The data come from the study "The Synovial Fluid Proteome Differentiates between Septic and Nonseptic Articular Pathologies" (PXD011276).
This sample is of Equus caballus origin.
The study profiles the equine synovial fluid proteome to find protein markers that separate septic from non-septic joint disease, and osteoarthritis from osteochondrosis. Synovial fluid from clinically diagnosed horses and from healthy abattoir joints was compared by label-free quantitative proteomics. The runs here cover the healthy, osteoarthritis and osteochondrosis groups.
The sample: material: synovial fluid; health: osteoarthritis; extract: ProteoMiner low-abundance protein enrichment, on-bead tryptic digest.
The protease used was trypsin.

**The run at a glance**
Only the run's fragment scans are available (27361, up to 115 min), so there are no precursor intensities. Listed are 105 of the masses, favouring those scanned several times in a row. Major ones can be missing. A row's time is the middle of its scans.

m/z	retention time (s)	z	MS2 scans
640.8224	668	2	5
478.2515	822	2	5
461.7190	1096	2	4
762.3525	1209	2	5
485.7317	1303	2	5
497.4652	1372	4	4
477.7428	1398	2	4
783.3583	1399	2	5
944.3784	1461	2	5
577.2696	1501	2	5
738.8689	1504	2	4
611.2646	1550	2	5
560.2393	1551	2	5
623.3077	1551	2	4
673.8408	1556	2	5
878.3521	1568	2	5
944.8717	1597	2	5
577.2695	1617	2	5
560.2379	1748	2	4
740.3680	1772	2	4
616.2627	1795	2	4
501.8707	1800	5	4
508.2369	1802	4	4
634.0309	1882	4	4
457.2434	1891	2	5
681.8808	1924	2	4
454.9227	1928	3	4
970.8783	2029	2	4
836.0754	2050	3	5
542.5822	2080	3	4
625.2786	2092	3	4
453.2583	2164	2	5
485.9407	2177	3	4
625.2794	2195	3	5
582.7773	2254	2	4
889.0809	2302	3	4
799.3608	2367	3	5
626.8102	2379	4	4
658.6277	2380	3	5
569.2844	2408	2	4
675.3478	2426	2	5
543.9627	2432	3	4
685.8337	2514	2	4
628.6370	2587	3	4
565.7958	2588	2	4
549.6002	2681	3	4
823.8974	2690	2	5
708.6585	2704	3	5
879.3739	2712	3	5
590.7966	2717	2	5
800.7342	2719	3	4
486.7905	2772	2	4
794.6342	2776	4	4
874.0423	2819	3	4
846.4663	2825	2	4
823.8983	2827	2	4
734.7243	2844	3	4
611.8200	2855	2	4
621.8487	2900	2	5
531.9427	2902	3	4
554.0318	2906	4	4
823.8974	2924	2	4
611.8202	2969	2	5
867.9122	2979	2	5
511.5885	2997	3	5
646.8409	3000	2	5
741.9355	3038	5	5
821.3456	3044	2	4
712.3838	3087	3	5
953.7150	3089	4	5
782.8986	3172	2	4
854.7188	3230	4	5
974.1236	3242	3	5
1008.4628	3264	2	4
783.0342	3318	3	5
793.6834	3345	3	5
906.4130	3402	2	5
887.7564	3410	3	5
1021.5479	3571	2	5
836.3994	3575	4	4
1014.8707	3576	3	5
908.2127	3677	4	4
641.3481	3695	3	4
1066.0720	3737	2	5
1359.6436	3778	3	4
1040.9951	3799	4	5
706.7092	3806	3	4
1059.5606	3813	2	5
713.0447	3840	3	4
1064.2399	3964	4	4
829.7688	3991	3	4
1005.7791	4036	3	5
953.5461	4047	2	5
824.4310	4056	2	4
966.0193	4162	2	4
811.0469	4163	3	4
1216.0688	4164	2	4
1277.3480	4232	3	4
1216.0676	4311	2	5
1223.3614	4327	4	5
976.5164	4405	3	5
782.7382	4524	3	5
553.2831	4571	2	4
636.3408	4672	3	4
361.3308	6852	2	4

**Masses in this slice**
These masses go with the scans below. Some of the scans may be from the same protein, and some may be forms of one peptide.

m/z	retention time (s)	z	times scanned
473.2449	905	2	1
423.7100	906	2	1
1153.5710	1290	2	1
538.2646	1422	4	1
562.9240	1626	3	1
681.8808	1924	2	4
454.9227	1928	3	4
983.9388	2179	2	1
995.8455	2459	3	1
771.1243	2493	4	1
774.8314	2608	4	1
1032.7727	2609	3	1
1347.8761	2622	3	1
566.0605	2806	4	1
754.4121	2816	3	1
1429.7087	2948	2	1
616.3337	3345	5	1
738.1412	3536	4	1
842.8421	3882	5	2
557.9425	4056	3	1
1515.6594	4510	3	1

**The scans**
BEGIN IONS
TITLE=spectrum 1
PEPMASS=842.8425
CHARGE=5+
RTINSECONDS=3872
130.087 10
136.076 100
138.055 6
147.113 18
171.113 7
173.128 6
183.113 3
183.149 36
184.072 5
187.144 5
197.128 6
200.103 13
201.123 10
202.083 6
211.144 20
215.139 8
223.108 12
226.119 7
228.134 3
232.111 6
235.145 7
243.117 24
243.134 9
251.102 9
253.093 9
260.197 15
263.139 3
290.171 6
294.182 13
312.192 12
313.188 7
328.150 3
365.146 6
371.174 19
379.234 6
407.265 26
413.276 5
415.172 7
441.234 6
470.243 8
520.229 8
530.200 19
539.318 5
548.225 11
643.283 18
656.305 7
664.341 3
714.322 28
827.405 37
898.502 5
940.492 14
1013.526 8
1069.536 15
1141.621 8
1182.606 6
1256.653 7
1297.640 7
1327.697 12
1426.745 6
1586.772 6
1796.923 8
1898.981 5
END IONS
Annotated peaks:
| m/z | ion |
|---|---|
| 147.113 | y1 +K |
| 260.197 | y2 +L |
| 407.265 | y3 +F |
| 898.502 | y7 |
| 1013.526 | y8 +D |
| 1141.621 | y9 +K |
| 1256.653 | y10 +D |
| 1327.697 | y11 +A |
| 664.341 | y11^2 |
| 1426.745 | y12 +V |
| 1586.772 | y13 +C[Carbamidomethyl] |
| 1796.923 | y15 +PI |
| 415.172 | b3 +YNH |
| 530.200 | b4 +D |
| 643.283 | b5 +I |
| 714.322 | b6 +A |
| 827.405 | b7 +L |
| 940.492 | b8 +L |
| 1069.536 | b9 +E |
| 1182.606 | b10 +L |
| 1297.640 | b11 +D |
| 130.087 | y1-NH3 |
| 171.113 | internal-VA |
| 173.128 | internal-VT-CO |
| 183.113 | internal-VT-H2O |
| 183.149 | internal-PL-CO |
| 184.072 | internal-NS-H2O |
| 187.144 | internal-LT-CO |
| 197.128 | internal-LT-H2O |
| 201.123 | internal-VT |
| 202.083 | internal-NS |
| 211.144 | internal-PL |
| 215.139 | internal-LT |
| 223.108 | internal-SY-CO |
| 228.134 | internal-LN |
| 235.145 | internal-YV-CO |
| 243.134 | internal-LE |
| 251.102 | internal-SY |
| 253.093 | internal-HD |
| 263.139 | internal-YV |
| 294.182 | internal-PLT-H2O |
| 312.192 | internal-PLT |
| 365.146 | internal-NSY |
| 371.174 | internal-PIC[Carbamidomethyl] |
| 470.243 | internal-PIC[Carbamidomethyl]V |
| 539.318 | internal-PLTLN |
| 656.305 | internal-PIC[Carbamidomethyl]VAD |
| 136.076 | immonium Y |
Match: YNHDIALLELDKPLTLNSYVTPIC[Carbamidomethyl]VADKDYTNIFLK
Probability correct: 99%
Source protein: Coagulation factor IX (F9, F6RFT9)

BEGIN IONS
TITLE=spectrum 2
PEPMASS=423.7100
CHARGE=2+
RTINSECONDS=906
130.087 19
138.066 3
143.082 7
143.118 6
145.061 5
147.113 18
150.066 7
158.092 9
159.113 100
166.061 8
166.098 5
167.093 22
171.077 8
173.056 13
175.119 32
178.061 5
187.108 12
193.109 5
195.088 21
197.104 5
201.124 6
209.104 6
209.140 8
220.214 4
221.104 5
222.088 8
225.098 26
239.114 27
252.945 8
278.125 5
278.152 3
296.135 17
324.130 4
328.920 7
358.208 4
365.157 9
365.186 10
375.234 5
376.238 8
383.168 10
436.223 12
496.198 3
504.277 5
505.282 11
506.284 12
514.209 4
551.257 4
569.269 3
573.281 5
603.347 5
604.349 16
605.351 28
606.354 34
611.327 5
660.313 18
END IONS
Annotated peaks:
| m/z | ion |
|---|---|
| 147.113 | y1 +K |
| 278.152 | y2 +M |
| 365.186 | y3 +S |
| 436.223 | y4 +A |
| 573.281 | y5 +H |
| 660.313 | y6 +S |
| 187.108 | b2 +SV |
| 569.269 | b6 |
| 130.087 | y1-NH3 |
| 551.257 | b6-H2O |
| 159.113 | a2 |
| 278.125 | internal-SHA-H2O |
| 296.135 | internal-SHA |
| 383.168 | internal-SHAS |
Match: SVSHASMK
Probability correct: 99%
Source protein: Coagulation factor IX (F9, F6RFT9)

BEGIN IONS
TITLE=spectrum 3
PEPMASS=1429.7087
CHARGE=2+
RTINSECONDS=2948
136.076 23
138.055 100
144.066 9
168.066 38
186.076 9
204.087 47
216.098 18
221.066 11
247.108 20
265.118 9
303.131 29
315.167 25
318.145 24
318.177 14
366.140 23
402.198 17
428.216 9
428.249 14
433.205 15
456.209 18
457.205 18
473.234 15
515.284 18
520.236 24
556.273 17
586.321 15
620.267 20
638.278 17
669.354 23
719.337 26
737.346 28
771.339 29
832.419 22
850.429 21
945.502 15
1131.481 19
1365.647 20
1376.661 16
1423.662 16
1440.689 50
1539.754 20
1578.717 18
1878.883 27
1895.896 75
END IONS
Annotated peaks:
| m/z | ion |
|---|---|
| 318.177 | y3 +GNK |
| 433.205 | y4 +N[Deamidated] |
| 520.236 | y5 +S |
| 771.339 | y7 +NH |
| 1131.481 | y10 +C[Carbamidomethyl]TV |
| 1440.689 | y13 +PLV |
| 1539.754 | y14 +V |
| 1895.896 | y18 |
| 265.118 | b2 +YT |
| 638.278 | b6 |
| 737.346 | b7 +V |
| 850.429 | b8 +L |
| 1423.662 | y13-NH3 |
| 247.108 | b2-H2O |
| 318.145 | b3-H2O |
| 620.267 | b6-H2O |
| 719.337 | b7-H2O |
| 832.419 | b8-H2O |
| 945.502 | b9-H2O |
| 216.098 | internal-SQ |
| 303.131 | internal-SSQ |
| 315.167 | internal-SQV |
| 402.198 | internal-SSQV |
| 428.249 | internal-SQVL |
| 456.209 | internal-PSGDV |
| 136.076 | immonium Y |
Match: YTASSQVLLPSGDVPLVC[Carbamidomethyl]TVNHSN[Deamidated]GNK
Probability correct: 90%
Source protein: Ig mu chain C region (IGHM, A0A3Q2H908)

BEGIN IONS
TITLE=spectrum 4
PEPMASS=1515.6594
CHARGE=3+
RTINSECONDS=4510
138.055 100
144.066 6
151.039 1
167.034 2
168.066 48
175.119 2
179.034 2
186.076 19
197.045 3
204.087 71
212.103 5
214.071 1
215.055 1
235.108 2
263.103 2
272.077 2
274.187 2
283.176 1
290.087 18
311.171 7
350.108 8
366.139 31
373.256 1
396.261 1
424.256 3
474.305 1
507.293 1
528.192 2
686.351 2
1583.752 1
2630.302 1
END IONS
Annotated peaks: none made
Match: unassigned

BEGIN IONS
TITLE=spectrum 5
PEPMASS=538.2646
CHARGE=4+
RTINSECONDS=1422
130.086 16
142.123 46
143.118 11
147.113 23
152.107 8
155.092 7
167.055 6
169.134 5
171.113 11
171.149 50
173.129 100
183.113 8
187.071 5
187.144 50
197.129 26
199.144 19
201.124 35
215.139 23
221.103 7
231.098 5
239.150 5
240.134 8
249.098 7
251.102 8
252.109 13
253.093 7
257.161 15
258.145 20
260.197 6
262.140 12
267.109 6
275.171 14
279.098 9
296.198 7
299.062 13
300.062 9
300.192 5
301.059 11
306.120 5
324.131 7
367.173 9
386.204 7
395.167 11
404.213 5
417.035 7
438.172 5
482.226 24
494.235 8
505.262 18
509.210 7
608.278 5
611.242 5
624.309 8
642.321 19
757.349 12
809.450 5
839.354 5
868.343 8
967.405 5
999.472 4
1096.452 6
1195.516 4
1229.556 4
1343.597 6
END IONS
Annotated peaks:
| m/z | ion |
|---|---|
| 147.113 | y1 +K |
| 275.171 | y2 +Q |
| 404.213 | y3 +E |
| 505.262 | y4 +T |
| 642.321 | y5 +H |
| 757.349 | y6 +D |
| 999.472 | y8 +EI |
| 1229.556 | y10 +TE |
| 1343.597 | y11 +N |
| 215.139 | b2 +IT |
| 130.086 | y1-NH3 |
| 257.161 | y2-H2O |
| 258.145 | y2-NH3 |
| 386.204 | y3-H2O |
| 624.309 | y5-H2O |
| 197.129 | b2-H2O |
| 296.198 | b3-H2O |
| 187.144 | a2 |
| 300.192 | internal-TVV |
| 306.120 | internal-GEH-H2O |
| 324.131 | internal-GEH |
| 395.167 | internal-AGEH |
| 438.172 | internal-GEHN |
Match: ITVVAGEHNTEEIDHTEQK
Probability correct: 99%
Source protein: Coagulation factor IX (F9, F6RFT9)

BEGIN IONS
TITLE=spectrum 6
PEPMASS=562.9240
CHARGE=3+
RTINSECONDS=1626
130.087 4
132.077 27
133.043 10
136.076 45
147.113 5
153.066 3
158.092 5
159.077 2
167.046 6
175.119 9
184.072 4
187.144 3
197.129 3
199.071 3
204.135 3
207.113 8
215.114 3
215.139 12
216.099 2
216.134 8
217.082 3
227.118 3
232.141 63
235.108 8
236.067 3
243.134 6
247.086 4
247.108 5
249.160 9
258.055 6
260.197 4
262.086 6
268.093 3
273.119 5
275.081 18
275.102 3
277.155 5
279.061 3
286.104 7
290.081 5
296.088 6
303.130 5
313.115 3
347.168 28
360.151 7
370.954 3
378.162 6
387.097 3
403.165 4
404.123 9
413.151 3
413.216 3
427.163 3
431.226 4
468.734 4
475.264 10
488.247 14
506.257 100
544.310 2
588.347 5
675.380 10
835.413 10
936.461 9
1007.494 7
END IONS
Annotated peaks:
| m/z | ion |
|---|---|
| 175.119 | y1 +R |
| 232.141 | y2 +G |
| 347.168 | y3 +N[Deamidated] |
| 475.264 | y4 +K |
| 588.347 | y5 +I |
| 675.380 | y6 +S |
| 835.413 | y7 +C[Carbamidomethyl] |
| 936.461 | y8 +T |
| 468.734 | y8^2 |
| 1007.494 | y9 +A |
| 275.081 | b2 +NC[Carbamidomethyl] |
| 404.123 | b3 +E |
| 158.092 | y1-NH3 |
| 215.114 | y2-NH3 |
| 258.055 | b2-NH3 |
| 387.097 | b3-NH3 |
| 247.086 | a2 |
| 207.113 | internal-YA-CO |
| 215.139 | internal-EL-CO |
| 235.108 | internal-YA |
| 243.134 | internal-EL |
| 249.160 | internal-LY-CO |
| 262.086 | internal-TC[Carbamidomethyl] |
| 277.155 | internal-LY |
| 290.081 | internal-C[Carbamidomethyl]E |
| 403.165 | internal-C[Carbamidomethyl]EL |
| 133.043 | immonium C(cam) |
| 136.076 | immonium Y |
Match: NC[Carbamidomethyl]ELYATC[Carbamidomethyl]SIKN[Deamidated]GR
Probability correct: 99%
Source protein: Coagulation factor IX (F9, F6RFT9)

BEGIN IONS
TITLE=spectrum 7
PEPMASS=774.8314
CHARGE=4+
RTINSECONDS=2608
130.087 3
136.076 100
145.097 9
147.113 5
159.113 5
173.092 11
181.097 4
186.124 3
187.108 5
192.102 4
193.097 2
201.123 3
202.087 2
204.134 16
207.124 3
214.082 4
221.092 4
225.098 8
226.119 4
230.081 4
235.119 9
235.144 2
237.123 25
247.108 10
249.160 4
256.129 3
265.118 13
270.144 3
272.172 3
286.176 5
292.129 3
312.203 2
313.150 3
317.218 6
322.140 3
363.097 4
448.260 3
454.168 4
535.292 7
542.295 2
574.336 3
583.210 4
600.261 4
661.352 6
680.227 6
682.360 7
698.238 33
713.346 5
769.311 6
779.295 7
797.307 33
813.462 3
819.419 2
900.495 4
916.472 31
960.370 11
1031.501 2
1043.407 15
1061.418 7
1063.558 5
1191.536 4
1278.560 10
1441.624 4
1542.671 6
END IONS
Annotated peaks:
| m/z | ion |
|---|---|
| 147.113 | y1 +K |
| 204.134 | y2 +G |
| 317.218 | y3 +I |
| 159.113 | y3^2 |
| 448.260 | y4 +M |
| 535.292 | y5 +S |
| 682.360 | y6 +F |
| 819.419 | y7 +H |
| 916.472 | y8 +P |
| 1031.501 | y9 +D |
| 1191.536 | y10 +C[Carbamidomethyl] |
| 1278.560 | y11 +S |
| 1441.624 | y12 +Y |
| 1542.671 | y13 +T |
| 225.098 | b2 +HS |
| 454.168 | b5 +GGD |
| 583.210 | b6 +E |
| 698.238 | b7 +D |
| 797.307 | b8 +V |
| 960.370 | b9 +Y |
| 1061.418 | b10 +T |
| 130.087 | y1-NH3 |
| 186.124 | y2-H2O |
| 187.108 | y2-NH3 |
| 680.227 | b7-H2O |
| 779.295 | b8-H2O |
| 1043.407 | b10-H2O |
| 769.311 | a8 |
| 193.097 | internal-YG-CO |
| 201.123 | internal-VT |
| 207.124 | internal-PH-CO |
| 221.092 | internal-YG |
| 235.119 | internal-PH |
| 237.123 | internal-YT-CO |
| 247.108 | internal-YT-H2O |
| 265.118 | internal-YT |
| 322.140 | internal-TYG |
| 363.097 | internal-SC[Carbamidomethyl]D |
| 600.261 | internal-PHFSM |
| 713.346 | internal-PHFSMI |
| 136.076 | immonium Y |
Match: HSGGDEDVYTYGSSVTYSC[Carbamidomethyl]DPHFSMIGK
Probability correct: 75%

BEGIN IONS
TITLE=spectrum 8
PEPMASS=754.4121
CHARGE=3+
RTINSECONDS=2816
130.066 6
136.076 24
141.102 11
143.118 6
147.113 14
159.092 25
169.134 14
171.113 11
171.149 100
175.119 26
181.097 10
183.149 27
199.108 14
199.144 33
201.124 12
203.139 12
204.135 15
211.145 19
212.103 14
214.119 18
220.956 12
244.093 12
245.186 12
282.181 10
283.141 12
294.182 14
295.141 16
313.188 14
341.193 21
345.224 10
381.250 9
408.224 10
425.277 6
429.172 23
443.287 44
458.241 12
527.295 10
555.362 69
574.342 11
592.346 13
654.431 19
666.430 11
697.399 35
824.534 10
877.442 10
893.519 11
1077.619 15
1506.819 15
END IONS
Annotated peaks:
| m/z | ion |
|---|---|
| 147.113 | y1 +K |
| 204.135 | y2 +G |
| 341.193 | y3 +H |
| 666.430 | y6 +VLL |
| 1077.619 | y9 +PWQ |
| 1506.819 | y13 |
| 199.144 | b2 +VV |
| 313.188 | b4 +GG |
| 171.149 | a2 |
| 214.119 | internal-VGG |
| 244.093 | internal-GGE |
| 283.141 | internal-PGQ |
| 527.295 | internal-WQVL |
| 159.092 | immonium W |
Match: VVGGENAKPGQFPWQVLLHGK
Probability correct: 90%
Source protein: Coagulation factor IX (F9, F6RFT9)

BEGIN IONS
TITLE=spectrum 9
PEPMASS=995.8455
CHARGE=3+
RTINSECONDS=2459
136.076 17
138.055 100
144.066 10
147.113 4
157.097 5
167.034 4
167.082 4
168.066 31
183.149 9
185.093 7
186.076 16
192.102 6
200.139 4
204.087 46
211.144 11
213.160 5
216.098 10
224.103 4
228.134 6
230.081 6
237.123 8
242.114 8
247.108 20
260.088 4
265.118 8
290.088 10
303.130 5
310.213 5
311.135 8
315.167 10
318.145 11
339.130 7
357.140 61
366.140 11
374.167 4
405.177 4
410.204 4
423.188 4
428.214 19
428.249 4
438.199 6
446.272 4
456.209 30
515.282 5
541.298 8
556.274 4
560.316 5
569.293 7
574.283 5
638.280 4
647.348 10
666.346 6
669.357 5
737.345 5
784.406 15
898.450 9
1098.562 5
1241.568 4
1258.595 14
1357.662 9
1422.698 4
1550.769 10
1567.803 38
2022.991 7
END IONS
Against scan 3, this peptide measures about 127.11 Da heavier. Shared peaks include that scan's b2, b6 and b7. Shifted by that mass: scan 3's y4 to 560.316 (y5 here), y5 to 647.348 (y6 here), y7 to 898.450 (y8 here), y10 to 1258.595 (y11 here), y13 to 1567.803 (y14 here).
Annotated peaks:
| m/z | ion |
|---|---|
| 147.113 | y1 +K |
| 446.272 | y4 +GNK |
| 560.316 | y5 +N |
| 647.348 | y6 +S |
| 784.406 | y7 +H |
| 898.450 | y8 +N |
| 1098.562 | y10 +TV |
| 1258.595 | y11 +C[Carbamidomethyl] |
| 1357.662 | y12 +V |
| 1567.803 | y14 +PL |
| 2022.991 | y19 |
| 265.118 | b2 +YT |
| 423.188 | b4 +AS |
| 638.280 | b6 +SQ |
| 737.345 | b7 +V |
| 1241.568 | y11-NH3 |
| 1550.769 | y14-NH3 |
| 247.108 | b2-H2O |
| 318.145 | b3-H2O |
| 405.177 | b4-H2O |
| 237.123 | a2 |
| 224.103 | internal-PSG-H2O |
| 242.114 | internal-PSG |
| 260.088 | internal-SGD |
| 303.130 | internal-SSQ |
| 310.213 | internal-VPL |
| 315.167 | internal-SQV |
| 357.140 | internal-PSGD |
| 374.167 | internal-ASSQ |
| 428.249 | internal-SQVL |
| 456.209 | internal-PSGDV |
| 136.076 | immonium Y |
Match: YTASSQVLLPSGDVPLVC[Carbamidomethyl]TVNHSNGNKK
Probability correct: 99%
Source protein: Ig mu chain C region (IGHM, A0A3Q2H908)

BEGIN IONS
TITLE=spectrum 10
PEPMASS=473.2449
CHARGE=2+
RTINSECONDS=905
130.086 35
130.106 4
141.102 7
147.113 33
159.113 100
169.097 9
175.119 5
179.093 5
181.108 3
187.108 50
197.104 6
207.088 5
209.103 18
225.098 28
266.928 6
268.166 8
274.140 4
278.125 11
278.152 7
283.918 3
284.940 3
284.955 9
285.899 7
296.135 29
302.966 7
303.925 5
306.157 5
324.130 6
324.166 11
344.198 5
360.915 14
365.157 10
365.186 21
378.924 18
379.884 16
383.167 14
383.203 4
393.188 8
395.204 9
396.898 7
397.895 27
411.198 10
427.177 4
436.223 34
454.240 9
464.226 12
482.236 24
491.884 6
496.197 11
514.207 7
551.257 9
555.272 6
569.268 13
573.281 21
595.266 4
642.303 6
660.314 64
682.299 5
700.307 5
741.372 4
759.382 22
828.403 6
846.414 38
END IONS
Compared with scan 2, the neutral mass is about 99.07 Da heavier. Recurring here: scan 2's y1, y2, y3, y4, y5 and y6.
Annotated peaks:
| m/z | ion |
|---|---|
| 147.113 | y1 +K |
| 278.152 | y2 +M |
| 365.186 | y3 +S |
| 436.223 | y4 +A |
| 573.281 | y5 +H |
| 660.314 | y6 +S |
| 759.382 | y7 +V |
| 846.414 | y8 +S |
| 187.108 | b2 +VS |
| 130.086 | y1-NH3 |
| 555.272 | y5-H2O |
| 642.303 | y6-H2O |
| 741.372 | y7-H2O |
| 828.403 | y8-H2O |
| 169.097 | b2-H2O |
| 268.166 | b3-H2O |
| 159.113 | a2 |
| 181.108 | internal-HA-CO |
| 197.104 | internal-SH-CO |
| 207.088 | internal-SH-H2O |
| 209.103 | internal-HA |
| 225.098 | internal-SH |
| 274.140 | internal-SVS |
| 278.125 | internal-SHA-H2O |
| 296.135 | internal-SHA |
| 306.157 | internal-VSH-H2O |
| 324.166 | internal-VSH |
| 383.167 | internal-SHAS |
| 395.204 | internal-VSHA |
| 411.198 | internal-SVSH |
| 427.177 | internal-HASM |
Match: VSVSHASMK
Probability correct: 99%
Source protein: Coagulation factor IX (F9, F6RFT9)

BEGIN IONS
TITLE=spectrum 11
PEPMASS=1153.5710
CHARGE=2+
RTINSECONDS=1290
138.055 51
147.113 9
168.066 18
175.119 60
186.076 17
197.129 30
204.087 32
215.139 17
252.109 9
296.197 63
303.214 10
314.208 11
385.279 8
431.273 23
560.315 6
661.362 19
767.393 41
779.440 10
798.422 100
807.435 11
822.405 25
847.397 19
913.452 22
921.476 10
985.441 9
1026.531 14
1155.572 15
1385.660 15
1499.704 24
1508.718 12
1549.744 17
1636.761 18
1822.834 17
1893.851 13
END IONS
Against scan 5, this peptide measures about 156.10 Da heavier. Recurring here: that scan's b2. Shifted by that mass: that scan's y1 to 303.214 (y2 here), y2 to 431.273 (y3 here), y3 to 560.315 (y4 here), y4 to 661.362 (y5 here), y5 to 798.422 (y6 here).
Annotated peaks:
| m/z | ion |
|---|---|
| 175.119 | y1 +R |
| 303.214 | y2 +K |
| 431.273 | y3 +Q |
| 560.315 | y4 +E |
| 661.362 | y5 +T |
| 798.422 | y6 +H |
| 913.452 | y7 +D |
| 1026.531 | y8 +I |
| 1155.572 | y9 +E |
| 1385.660 | y11 +TE |
| 1499.704 | y12 +N |
| 1636.761 | y13 +H |
| 1822.834 | y15 +GE |
| 1893.851 | y16 +A |
| 215.139 | b2 +IT |
| 314.208 | b3 +V |
| 807.435 | b8 |
| 921.476 | b9 +N |
| 1508.718 | b14 |
| 197.129 | b2-H2O |
| 296.197 | b3-H2O |
| 779.440 | a8 |
| 252.109 | internal-HN |
Match: ITVVAGEHNTEEIDHTEQKR
Probability correct: 99%
Source protein: Coagulation factor IX (F9, F6RFT9)

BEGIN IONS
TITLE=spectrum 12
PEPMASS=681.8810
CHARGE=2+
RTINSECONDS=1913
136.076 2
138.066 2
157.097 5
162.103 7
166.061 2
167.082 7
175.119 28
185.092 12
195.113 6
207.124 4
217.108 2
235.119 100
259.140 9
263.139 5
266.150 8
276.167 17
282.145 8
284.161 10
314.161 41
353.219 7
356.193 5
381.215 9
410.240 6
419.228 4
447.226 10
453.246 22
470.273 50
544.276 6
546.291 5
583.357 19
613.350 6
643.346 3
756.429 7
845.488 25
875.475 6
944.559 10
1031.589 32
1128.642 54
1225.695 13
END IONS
Annotated peaks:
| m/z | ion |
|---|---|
| 175.119 | y1 +R |
| 276.167 | y2 +T |
| 470.273 | y4 +PP |
| 583.357 | y5 +L |
| 845.488 | y7 +YV |
| 944.559 | y8 +V |
| 1031.589 | y9 +S |
| 1128.642 | y10 +P |
| 1225.695 | y11 +P |
| 613.350 | y11^2 |
| 235.119 | b2 +HP |
| 259.140 | y2-NH3 |
| 356.193 | y3-NH3 |
| 453.246 | y4-NH3 |
| 217.108 | b2-H2O |
| 314.161 | b3-H2O |
| 875.475 | b8-H2O |
| 207.124 | a2 |
| 157.097 | internal-PS-CO |
| 167.082 | internal-PS-H2O |
| 185.092 | internal-PS |
| 195.113 | internal-PP |
| 263.139 | internal-VY |
| 266.150 | internal-PSV-H2O |
| 282.145 | internal-PPS |
| 284.161 | internal-PSV |
| 381.215 | internal-PPSV |
| 447.226 | internal-PSVY |
| 544.276 | internal-PPSVY |
| 546.291 | internal-PSVYV |
| 643.346 | internal-PPSVYV |
| 136.076 | immonium Y |
Match: HPPSVYVLPPTR
Probability correct: 99%
Source protein: Ig mu chain C region (IGHM, A0A3Q2H908)

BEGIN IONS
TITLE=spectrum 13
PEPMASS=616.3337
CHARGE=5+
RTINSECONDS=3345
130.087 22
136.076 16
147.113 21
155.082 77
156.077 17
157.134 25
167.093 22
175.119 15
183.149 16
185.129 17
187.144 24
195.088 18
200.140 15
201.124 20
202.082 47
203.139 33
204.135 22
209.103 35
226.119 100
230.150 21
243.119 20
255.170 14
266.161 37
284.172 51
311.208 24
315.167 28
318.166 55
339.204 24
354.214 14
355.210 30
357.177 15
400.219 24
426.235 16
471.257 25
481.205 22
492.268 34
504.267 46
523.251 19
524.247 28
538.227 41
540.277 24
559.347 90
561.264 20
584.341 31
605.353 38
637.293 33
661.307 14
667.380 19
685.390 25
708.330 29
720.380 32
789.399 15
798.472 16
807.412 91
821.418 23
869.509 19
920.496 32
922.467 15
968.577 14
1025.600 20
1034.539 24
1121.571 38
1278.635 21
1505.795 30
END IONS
Annotated peaks:
| m/z | ion |
|---|---|
| 147.113 | y1 +K |
| 284.172 | y2 +H |
| 355.210 | y3 +A |
| 492.268 | y4 +H |
| 605.353 | y5 +L |
| 720.380 | y6 +D |
| 807.412 | y7 +S |
| 920.496 | y8 +L |
| 1034.539 | y9 +N |
| 1121.571 | y10 +S |
| 400.219 | b4 |
| 471.257 | b5 +A |
| 584.341 | b6 +L |
| 685.390 | b7 +T |
| 798.472 | b8 +L |
| 869.509 | b9 +A |
| 968.577 | b10 +V |
| 1025.600 | b11 +G |
| 1505.795 | b15 |
| 130.087 | y1-NH3 |
| 266.161 | y2-H2O |
| 789.399 | y7-H2O |
| 667.380 | b7-H2O |
| 226.119 | internal-PGA |
| 315.167 | internal-LSN |
| 339.204 | internal-LPGA |
| 357.177 | internal-GDAL |
| 426.235 | internal-PGALS |
| 481.205 | internal-HLDD |
| 540.277 | internal-PGALSN |
Match: KVGDALTLAVGHLDDLPGALSNLSDLHAHK
Probability correct: 99%
Source protein: Hemoglobin subunit alpha (HBA, P01958) (or a close relative)

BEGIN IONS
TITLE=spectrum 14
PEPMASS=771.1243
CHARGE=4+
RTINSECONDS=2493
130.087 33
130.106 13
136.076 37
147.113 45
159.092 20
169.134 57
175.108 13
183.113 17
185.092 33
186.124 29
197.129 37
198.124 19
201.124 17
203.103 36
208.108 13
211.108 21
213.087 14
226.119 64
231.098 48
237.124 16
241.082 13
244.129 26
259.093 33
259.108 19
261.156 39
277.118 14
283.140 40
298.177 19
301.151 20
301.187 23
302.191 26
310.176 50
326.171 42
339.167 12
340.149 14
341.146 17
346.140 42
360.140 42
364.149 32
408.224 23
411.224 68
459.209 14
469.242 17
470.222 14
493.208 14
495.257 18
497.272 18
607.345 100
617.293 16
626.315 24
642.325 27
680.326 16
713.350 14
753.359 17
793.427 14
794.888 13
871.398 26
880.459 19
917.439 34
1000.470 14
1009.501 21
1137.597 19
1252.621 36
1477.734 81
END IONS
Annotated peaks:
| m/z | ion |
|---|---|
| 147.113 | y1 +K |
| 310.176 | y2 +Y |
| 411.224 | y3 +T |
| 607.345 | y5 +PV |
| 793.427 | y6 +W |
| 880.459 | y7 +S |
| 1009.501 | y8 +E |
| 1137.597 | y9 +K |
| 1252.621 | y10 +N[Deamidated] |
| 1477.734 | y12 +PQ |
| 301.151 | b3 +DGK |
| 497.272 | b5 +PV |
| 626.315 | b6 +E |
| 713.350 | b7 +S |
| 917.439 | b9 +GF |
| 130.087 | y1-NH3 |
| 794.888 | y13-NH3^2 |
| 283.140 | b3-H2O |
| 1000.470 | b10-H2O |
| 169.134 | internal-PV-CO |
| 175.108 | internal-TT-CO |
| 183.113 | internal-VT-H2O |
| 185.092 | internal-TT-H2O |
| 186.124 | internal-GK |
| 197.129 | internal-PV |
| 198.124 | internal-QP-CO |
| 201.124 | internal-VT |
| 203.103 | internal-TT |
| 213.087 | internal-TE-H2O |
| 226.119 | internal-QP |
| 231.098 | internal-TE |
| 241.082 | internal-EE-H2O |
| 244.129 | internal-N[Deamidated]K |
| 259.093 | internal-EE |
| 298.177 | internal-PVT |
| 326.171 | internal-PVE |
| 341.146 | internal-PQN[Deamidated] |
| 360.140 | internal-TEE |
| 459.209 | internal-TEEV |
| 469.242 | internal-PQN[Deamidated]K |
| 470.222 | internal-PVESG |
| 617.293 | internal-PVESGF |
| 136.076 | immonium Y |
| 159.092 | immonium W |
Match: DGKPVESGFTTEEVQPQN[Deamidated]KESWPVTYK
Probability correct: 90%
Alternative assignments: DGKPVESGFTTEEVQPQ[Deamidated]NKESWPVTYK, probability 5%
Source protein: Ig mu chain C region (IGHM, A0A3Q2H908)

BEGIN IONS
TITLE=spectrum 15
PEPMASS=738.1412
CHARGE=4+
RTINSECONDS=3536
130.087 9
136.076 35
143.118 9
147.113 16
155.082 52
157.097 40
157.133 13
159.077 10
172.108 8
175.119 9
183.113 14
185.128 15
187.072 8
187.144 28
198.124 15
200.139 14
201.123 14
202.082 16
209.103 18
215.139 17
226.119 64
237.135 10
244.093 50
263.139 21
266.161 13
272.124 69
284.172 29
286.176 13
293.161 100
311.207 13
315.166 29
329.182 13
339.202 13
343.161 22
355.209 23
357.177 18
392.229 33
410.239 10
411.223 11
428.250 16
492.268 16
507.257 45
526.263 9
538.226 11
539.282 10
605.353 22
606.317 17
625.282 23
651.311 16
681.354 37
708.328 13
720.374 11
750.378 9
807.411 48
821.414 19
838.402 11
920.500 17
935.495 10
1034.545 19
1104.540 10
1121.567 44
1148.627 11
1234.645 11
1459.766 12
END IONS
Against scan 13, this peptide measures about 128.10 Da lighter. Recurring here: scan 13's y2, y3, y4, y5, y6, y7, y8 and y10. Moved by the same mass: that scan's b4 to 272.124 (b3 here), b5 to 343.161 (b4 here).
Annotated peaks:
| m/z | ion |
|---|---|
| 147.113 | y1 +K |
| 284.172 | y2 +H |
| 355.209 | y3 +A |
| 492.268 | y4 +H |
| 605.353 | y5 +L |
| 720.374 | y6 +D |
| 807.411 | y7 +S |
| 920.500 | y8 +L |
| 1121.567 | y10 +SN |
| 1234.645 | y11 +L |
| 1459.766 | y14 +PGA |
| 157.097 | b2 +VG |
| 272.124 | b3 +D |
| 343.161 | b4 +A |
| 130.087 | y1-NH3 |
| 266.161 | y2-H2O |
| 1104.540 | y10-NH3 |
| 539.282 | b6-H2O |
| 315.166 | a4 |
| 226.119 | internal-PGA |
| 244.093 | internal-GDA |
| 286.176 | internal-ALT |
| 329.182 | internal-GALS |
| 339.202 | internal-LPGA |
| 357.177 | internal-GDAL |
| 428.250 | internal-LSNL |
Match: VGDALTLAVGHLDDLPGALSNLSDLHAHK
Probability correct: 99%
Source protein: Hemoglobin subunit alpha (HBA, P01958) (or a close relative)

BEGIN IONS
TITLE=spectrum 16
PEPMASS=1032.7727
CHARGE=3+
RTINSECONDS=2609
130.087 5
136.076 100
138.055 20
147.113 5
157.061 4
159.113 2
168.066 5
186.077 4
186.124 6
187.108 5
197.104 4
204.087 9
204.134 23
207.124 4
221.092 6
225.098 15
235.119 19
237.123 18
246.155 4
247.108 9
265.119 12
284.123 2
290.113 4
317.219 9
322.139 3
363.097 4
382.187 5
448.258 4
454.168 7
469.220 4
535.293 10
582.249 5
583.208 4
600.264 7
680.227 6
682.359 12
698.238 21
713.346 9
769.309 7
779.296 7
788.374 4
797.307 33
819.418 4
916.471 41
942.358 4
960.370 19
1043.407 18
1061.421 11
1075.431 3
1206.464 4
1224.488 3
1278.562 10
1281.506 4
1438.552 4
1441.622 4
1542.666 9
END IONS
Annotated peaks:
| m/z | ion |
|---|---|
| 147.113 | y1 +K |
| 204.134 | y2 +G |
| 317.219 | y3 +I |
| 159.113 | y3^2 |
| 448.258 | y4 +M |
| 535.293 | y5 +S |
| 682.359 | y6 +F |
| 819.418 | y7 +H |
| 916.471 | y8 +P |
| 1278.562 | y11 +SC[Carbamidomethyl]D |
| 1441.622 | y12 +Y |
| 1542.666 | y13 +T |
| 225.098 | b2 +HS |
| 454.168 | b5 +GGD |
| 583.208 | b6 +E |
| 698.238 | b7 +D |
| 797.307 | b8 +V |
| 960.370 | b9 +Y |
| 1061.421 | b10 +T |
| 1224.488 | b11 +Y |
| 1281.506 | b12 +G |
| 130.087 | y1-NH3 |
| 186.124 | y2-H2O |
| 187.108 | y2-NH3 |
| 680.227 | b7-H2O |
| 779.296 | b8-H2O |
| 942.358 | b9-H2O |
| 1043.407 | b10-H2O |
| 1206.464 | b11-H2O |
| 197.104 | a2 |
| 769.309 | a8 |
| 207.124 | internal-PH-CO |
| 221.092 | internal-YG |
| 235.119 | internal-PH |
| 237.123 | internal-YT-CO |
| 247.108 | internal-YT-H2O |
| 265.119 | internal-YT |
| 322.139 | internal-TYG |
| 363.097 | internal-SC[Carbamidomethyl]D |
| 382.187 | internal-PHF |
| 469.220 | internal-PHFS |
| 600.264 | internal-PHFSM |
| 713.346 | internal-PHFSMI |
| 136.076 | immonium Y |
Match: HSGGDEDVYTYGSSVTYSC[Carbamidomethyl]DPHFSMIGK
Probability correct: 75%

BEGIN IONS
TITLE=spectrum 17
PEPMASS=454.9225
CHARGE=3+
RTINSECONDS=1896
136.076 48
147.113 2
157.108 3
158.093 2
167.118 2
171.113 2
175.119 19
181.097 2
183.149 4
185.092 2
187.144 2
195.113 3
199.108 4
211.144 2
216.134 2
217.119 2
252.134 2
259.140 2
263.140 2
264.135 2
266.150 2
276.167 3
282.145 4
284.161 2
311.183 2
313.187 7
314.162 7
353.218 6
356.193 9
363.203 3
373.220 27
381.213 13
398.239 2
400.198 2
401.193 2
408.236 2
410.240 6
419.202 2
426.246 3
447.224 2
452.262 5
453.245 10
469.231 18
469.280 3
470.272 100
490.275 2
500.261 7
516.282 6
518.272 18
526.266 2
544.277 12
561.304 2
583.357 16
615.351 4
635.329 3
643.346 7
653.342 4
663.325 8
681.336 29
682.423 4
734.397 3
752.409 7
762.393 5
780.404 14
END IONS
Same neutral mass as scan 12, at another charge and at about the same time. Recurring here: scan 12's y1, y2, y4 and y5.
Annotated peaks:
| m/z | ion |
|---|---|
| 175.119 | y1 +R |
| 276.167 | y2 +T |
| 373.220 | y3 +P |
| 470.272 | y4 +P |
| 583.357 | y5 +L |
| 682.423 | y6 +V |
| 419.202 | b4 |
| 518.272 | b5 +V |
| 681.336 | b6 +Y |
| 780.404 | b7 +V |
| 157.108 | y1-H2O |
| 158.093 | y1-NH3 |
| 259.140 | y2-NH3 |
| 356.193 | y3-NH3 |
| 452.262 | y4-H2O |
| 453.245 | y4-NH3 |
| 314.162 | b3-H2O |
| 401.193 | b4-H2O |
| 500.261 | b5-H2O |
| 663.325 | b6-H2O |
| 762.393 | b7-H2O |
| 490.275 | a5 |
| 653.342 | a6 |
| 752.409 | a7 |
| 167.118 | internal-PP-CO |
| 171.113 | internal-PT-CO |
| 181.097 | internal-PT-H2O |
| 183.149 | internal-LP-CO |
| 185.092 | internal-PS |
| 195.113 | internal-PP |
| 199.108 | internal-PT |
| 211.144 | internal-LP |
| 263.140 | internal-VY |
| 264.135 | internal-PPS-H2O |
| 266.150 | internal-PSV-H2O |
| 282.145 | internal-PPS |
| 284.161 | internal-PSV |
| 381.213 | internal-PPSV |
| 447.224 | internal-PSVY |
| 544.277 | internal-PPSVY |
| 643.346 | internal-PPSVYV |
| 136.076 | immonium Y |
Match: HPPSVYVLPPTR
Probability correct: 99%
Source protein: Ig mu chain C region (IGHM, A0A3Q2H908)

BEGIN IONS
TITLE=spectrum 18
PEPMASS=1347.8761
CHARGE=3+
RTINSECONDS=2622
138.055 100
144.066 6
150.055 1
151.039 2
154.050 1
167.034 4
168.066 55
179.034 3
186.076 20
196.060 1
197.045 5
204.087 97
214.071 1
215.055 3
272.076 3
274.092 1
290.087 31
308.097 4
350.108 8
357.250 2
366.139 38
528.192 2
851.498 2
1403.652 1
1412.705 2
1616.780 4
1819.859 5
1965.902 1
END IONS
Annotated peaks:
| m/z | ion |
|---|---|
| 357.250 | y3 +PIK |
| 851.498 | y8 |
| 1403.652 | y13 |
| 138.055 | HexNAc fragment |
| 144.066 | HexNAc fragment |
| 168.066 | HexNAc-2H2O |
| 186.076 | HexNAc-H2O |
| 204.087 | HexNAc |
| 290.087 | NeuGc-H2O |
| 308.097 | NeuGc |
| 366.139 | HexHexNAc |
| 528.192 | Hex2HexNAc |
| 1616.780 | Y0 |
| 1819.859 | Y1 |
| 1965.902 | Y1+Fuc |
Match: N[Glycan:HexNAc5Hex4Fuc1NeuGc2]VSSMC[Carbamidomethyl]SPNSPVPIK selected as M+1
Probability correct: 90%
Source protein: Ig mu chain C region (IGHM, A0A3Q2H908)

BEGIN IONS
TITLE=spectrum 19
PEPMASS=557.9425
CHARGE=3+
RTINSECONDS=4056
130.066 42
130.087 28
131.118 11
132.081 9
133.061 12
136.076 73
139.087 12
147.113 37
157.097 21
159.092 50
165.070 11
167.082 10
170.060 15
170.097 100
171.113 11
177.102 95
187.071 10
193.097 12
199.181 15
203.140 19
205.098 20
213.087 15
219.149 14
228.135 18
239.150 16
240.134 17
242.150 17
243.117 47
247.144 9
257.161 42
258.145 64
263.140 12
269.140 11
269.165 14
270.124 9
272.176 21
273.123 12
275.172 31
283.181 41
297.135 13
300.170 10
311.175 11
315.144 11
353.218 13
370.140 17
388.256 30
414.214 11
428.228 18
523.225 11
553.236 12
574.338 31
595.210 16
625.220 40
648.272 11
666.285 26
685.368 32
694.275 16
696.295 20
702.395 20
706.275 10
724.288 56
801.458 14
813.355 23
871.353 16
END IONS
Annotated peaks:
| m/z | ion |
|---|---|
| 147.113 | y1 +K |
| 275.172 | y2 +Q |
| 388.256 | y3 +L |
| 574.338 | y4 +W |
| 702.395 | y5 +Q |
| 801.458 | y6 +V |
| 205.098 | b2 +GF |
| 625.220 | b6 |
| 724.288 | b7 +V |
| 871.353 | b8 +F |
| 130.087 | y1-NH3 |
| 257.161 | y2-H2O |
| 258.145 | y2-NH3 |
| 685.368 | y5-NH3 |
| 706.275 | b7-H2O |
| 177.102 | a2 |
| 696.295 | a7 |
| 414.214 | internal-VQW |
| 428.228 | internal-QWL |
| 159.092 | immonium W |
Match: GFSPPDVFVQWLQK and an aluminium ion in place of three protons (+23.958 Da), position not fixed by the fragments
Probability correct: 90%
Source protein: Ig mu chain C region (IGHM, A0A3Q2H908)

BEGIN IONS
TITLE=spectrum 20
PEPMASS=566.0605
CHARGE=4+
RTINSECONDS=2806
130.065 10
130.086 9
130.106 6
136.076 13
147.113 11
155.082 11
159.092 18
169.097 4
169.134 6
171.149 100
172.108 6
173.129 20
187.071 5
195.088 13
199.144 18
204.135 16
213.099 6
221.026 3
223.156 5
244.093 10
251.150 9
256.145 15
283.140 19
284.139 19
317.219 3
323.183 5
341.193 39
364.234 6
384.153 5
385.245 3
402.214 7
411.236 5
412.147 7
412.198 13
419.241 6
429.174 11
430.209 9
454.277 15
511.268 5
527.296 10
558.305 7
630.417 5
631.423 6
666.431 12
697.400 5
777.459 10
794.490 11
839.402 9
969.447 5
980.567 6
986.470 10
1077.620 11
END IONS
The same neutral mass as scan 8, in a different charge state and at about the same time. Shared peaks include that scan's b2, y1, y2, y3, y6 and y9.
Annotated peaks:
| m/z | ion |
|---|---|
| 147.113 | y1 +K |
| 204.135 | y2 +G |
| 341.193 | y3 +H |
| 454.277 | y4 +L |
| 666.431 | y6 +VL |
| 794.490 | y7 +Q |
| 980.567 | y8 +W |
| 1077.620 | y9 +P |
| 199.144 | b2 +VV |
| 130.086 | y1-NH3 |
| 323.183 | y3-H2O |
| 777.459 | y7-NH3 |
| 171.149 | a2 |
| 155.082 | internal-PG |
| 187.071 | internal-GE |
| 195.088 | internal-HG |
| 223.156 | internal-LH-CO |
| 244.093 | internal-EN |
| 251.150 | internal-LH |
| 256.145 | internal-PW-CO |
| 283.140 | internal-PGQ |
| 284.139 | internal-PW |
| 364.234 | internal-LLH |
| 411.236 | internal-NAKP |
| 412.198 | internal-PWQ |
| 430.209 | internal-PGQF |
| 511.268 | internal-PWQV |
| 527.296 | internal-WQVL |
| 159.092 | immonium W |
Match: VVGGENAKPGQFPWQVLLHGK
Probability correct: 90%
Source protein: Coagulation factor IX (F9, F6RFT9)

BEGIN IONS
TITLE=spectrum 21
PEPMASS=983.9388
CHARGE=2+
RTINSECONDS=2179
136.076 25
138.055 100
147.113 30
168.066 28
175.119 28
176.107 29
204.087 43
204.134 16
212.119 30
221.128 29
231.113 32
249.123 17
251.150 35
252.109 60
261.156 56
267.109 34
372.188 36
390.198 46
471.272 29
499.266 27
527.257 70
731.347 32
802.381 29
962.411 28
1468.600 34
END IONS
Annotated peaks:
| m/z | ion |
|---|---|
| 147.113 | y1 +K |
| 204.134 | y2 +G |
| 261.156 | y3 +G |
| 390.198 | y4 +E |
| 527.257 | y5 +H |
| 731.347 | y7 +GF |
| 802.381 | y8 +A |
| 962.411 | y9 +C[Carbamidomethyl] |
| 1468.600 | y13 |
| 249.123 | b2 +FT |
| 499.266 | b4 +IH |
| 372.188 | y4-H2O |
| 231.113 | b2-H2O |
| 221.128 | a2 |
| 471.272 | a4 |
| 251.150 | internal-IH |
| 252.109 | internal-HN |
| 267.109 | internal-HE |
Match: FTIHNNMFC[Carbamidomethyl]AGFHEGGK
Probability correct: 99%
Source protein: Coagulation factor IX (F9, F6RFT9)

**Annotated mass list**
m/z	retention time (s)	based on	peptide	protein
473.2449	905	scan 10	VSVSHASMK	Coagulation factor IX (F6RFT9)
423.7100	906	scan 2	SVSHASMK	Coagulation factor IX (F6RFT9)
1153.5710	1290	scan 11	ITVVAGEHNTEEIDHTEQKR	Coagulation factor IX (F6RFT9)
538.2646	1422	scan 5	ITVVAGEHNTEEIDHTEQK	Coagulation factor IX (F6RFT9)
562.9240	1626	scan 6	NC[Carbamidomethyl]ELYATC[Carbamidomethyl]SIKN[Deamidated]GR	Coagulation factor IX (F6RFT9)
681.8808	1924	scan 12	HPPSVYVLPPTR	IGHM
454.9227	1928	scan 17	HPPSVYVLPPTR	IGHM
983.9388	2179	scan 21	FTIHNNMFC[Carbamidomethyl]AGFHEGGK	Coagulation factor IX (F6RFT9)
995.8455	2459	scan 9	YTASSQVLLPSGDVPLVC[Carbamidomethyl]TVNHSNGNKK	IGHM
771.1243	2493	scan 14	DGKPVESGFTTEEVQPQN[Deamidated]KESWPVTYK (site uncertain)	IGHM
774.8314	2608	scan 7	HSGGDEDVYTYGSSVTYSC[Carbamidomethyl]DPHFSMIGK (uncertain)	-
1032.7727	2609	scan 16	HSGGDEDVYTYGSSVTYSC[Carbamidomethyl]DPHFSMIGK (uncertain)	-
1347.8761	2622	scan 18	N[Glycan:HexNAc5Hex4Fuc1NeuGc2]VSSMC[Carbamidomethyl]SPNSPVPIK selected as M+1	IGHM
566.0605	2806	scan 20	VVGGENAKPGQFPWQVLLHGK	Coagulation factor IX (F6RFT9)
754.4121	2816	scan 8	VVGGENAKPGQFPWQVLLHGK	Coagulation factor IX (F6RFT9)
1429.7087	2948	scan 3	YTASSQVLLPSGDVPLVC[Carbamidomethyl]TVNHSN[Deamidated]GNK	IGHM
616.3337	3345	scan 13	KVGDALTLAVGHLDDLPGALSNLSDLHAHK	HBA (or a close relative)
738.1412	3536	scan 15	VGDALTLAVGHLDDLPGALSNLSDLHAHK	HBA (or a close relative)
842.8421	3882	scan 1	YNHDIALLELDKPLTLNSYVTPIC[Carbamidomethyl]VADKDYTNIFLK	Coagulation factor IX (F6RFT9)
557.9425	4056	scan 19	GFSPPDVFVQWLQK, carrying an aluminium ion in place of three protons (+23.958 Da) at an undetermined site	IGHM
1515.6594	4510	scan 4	unknown	-

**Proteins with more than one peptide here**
- Scans 1, 2, 5, 6, 8, 10, 11, 20 and 21: 8 peptides of Coagulation factor IX (F9, F6RFT9). These scans cover residues 127-140, 181-189, 223-243, 271-290, 308-343 and 384-400 of its 457 residues.
- Scans 3, 9, 12, 14, 17, 18 and 19: 6 peptides of Ig mu chain C region (IGHM, A0A3Q2H908). These scans cover residues 196-223, 278-304, 336-350, 454-465 and 482-495 of its 601 residues.
- Scans 13 and 15: 2 peptides of Hemoglobin subunit alpha (HBA, P01958). These scans cover residues 62-91 of its 142 residues.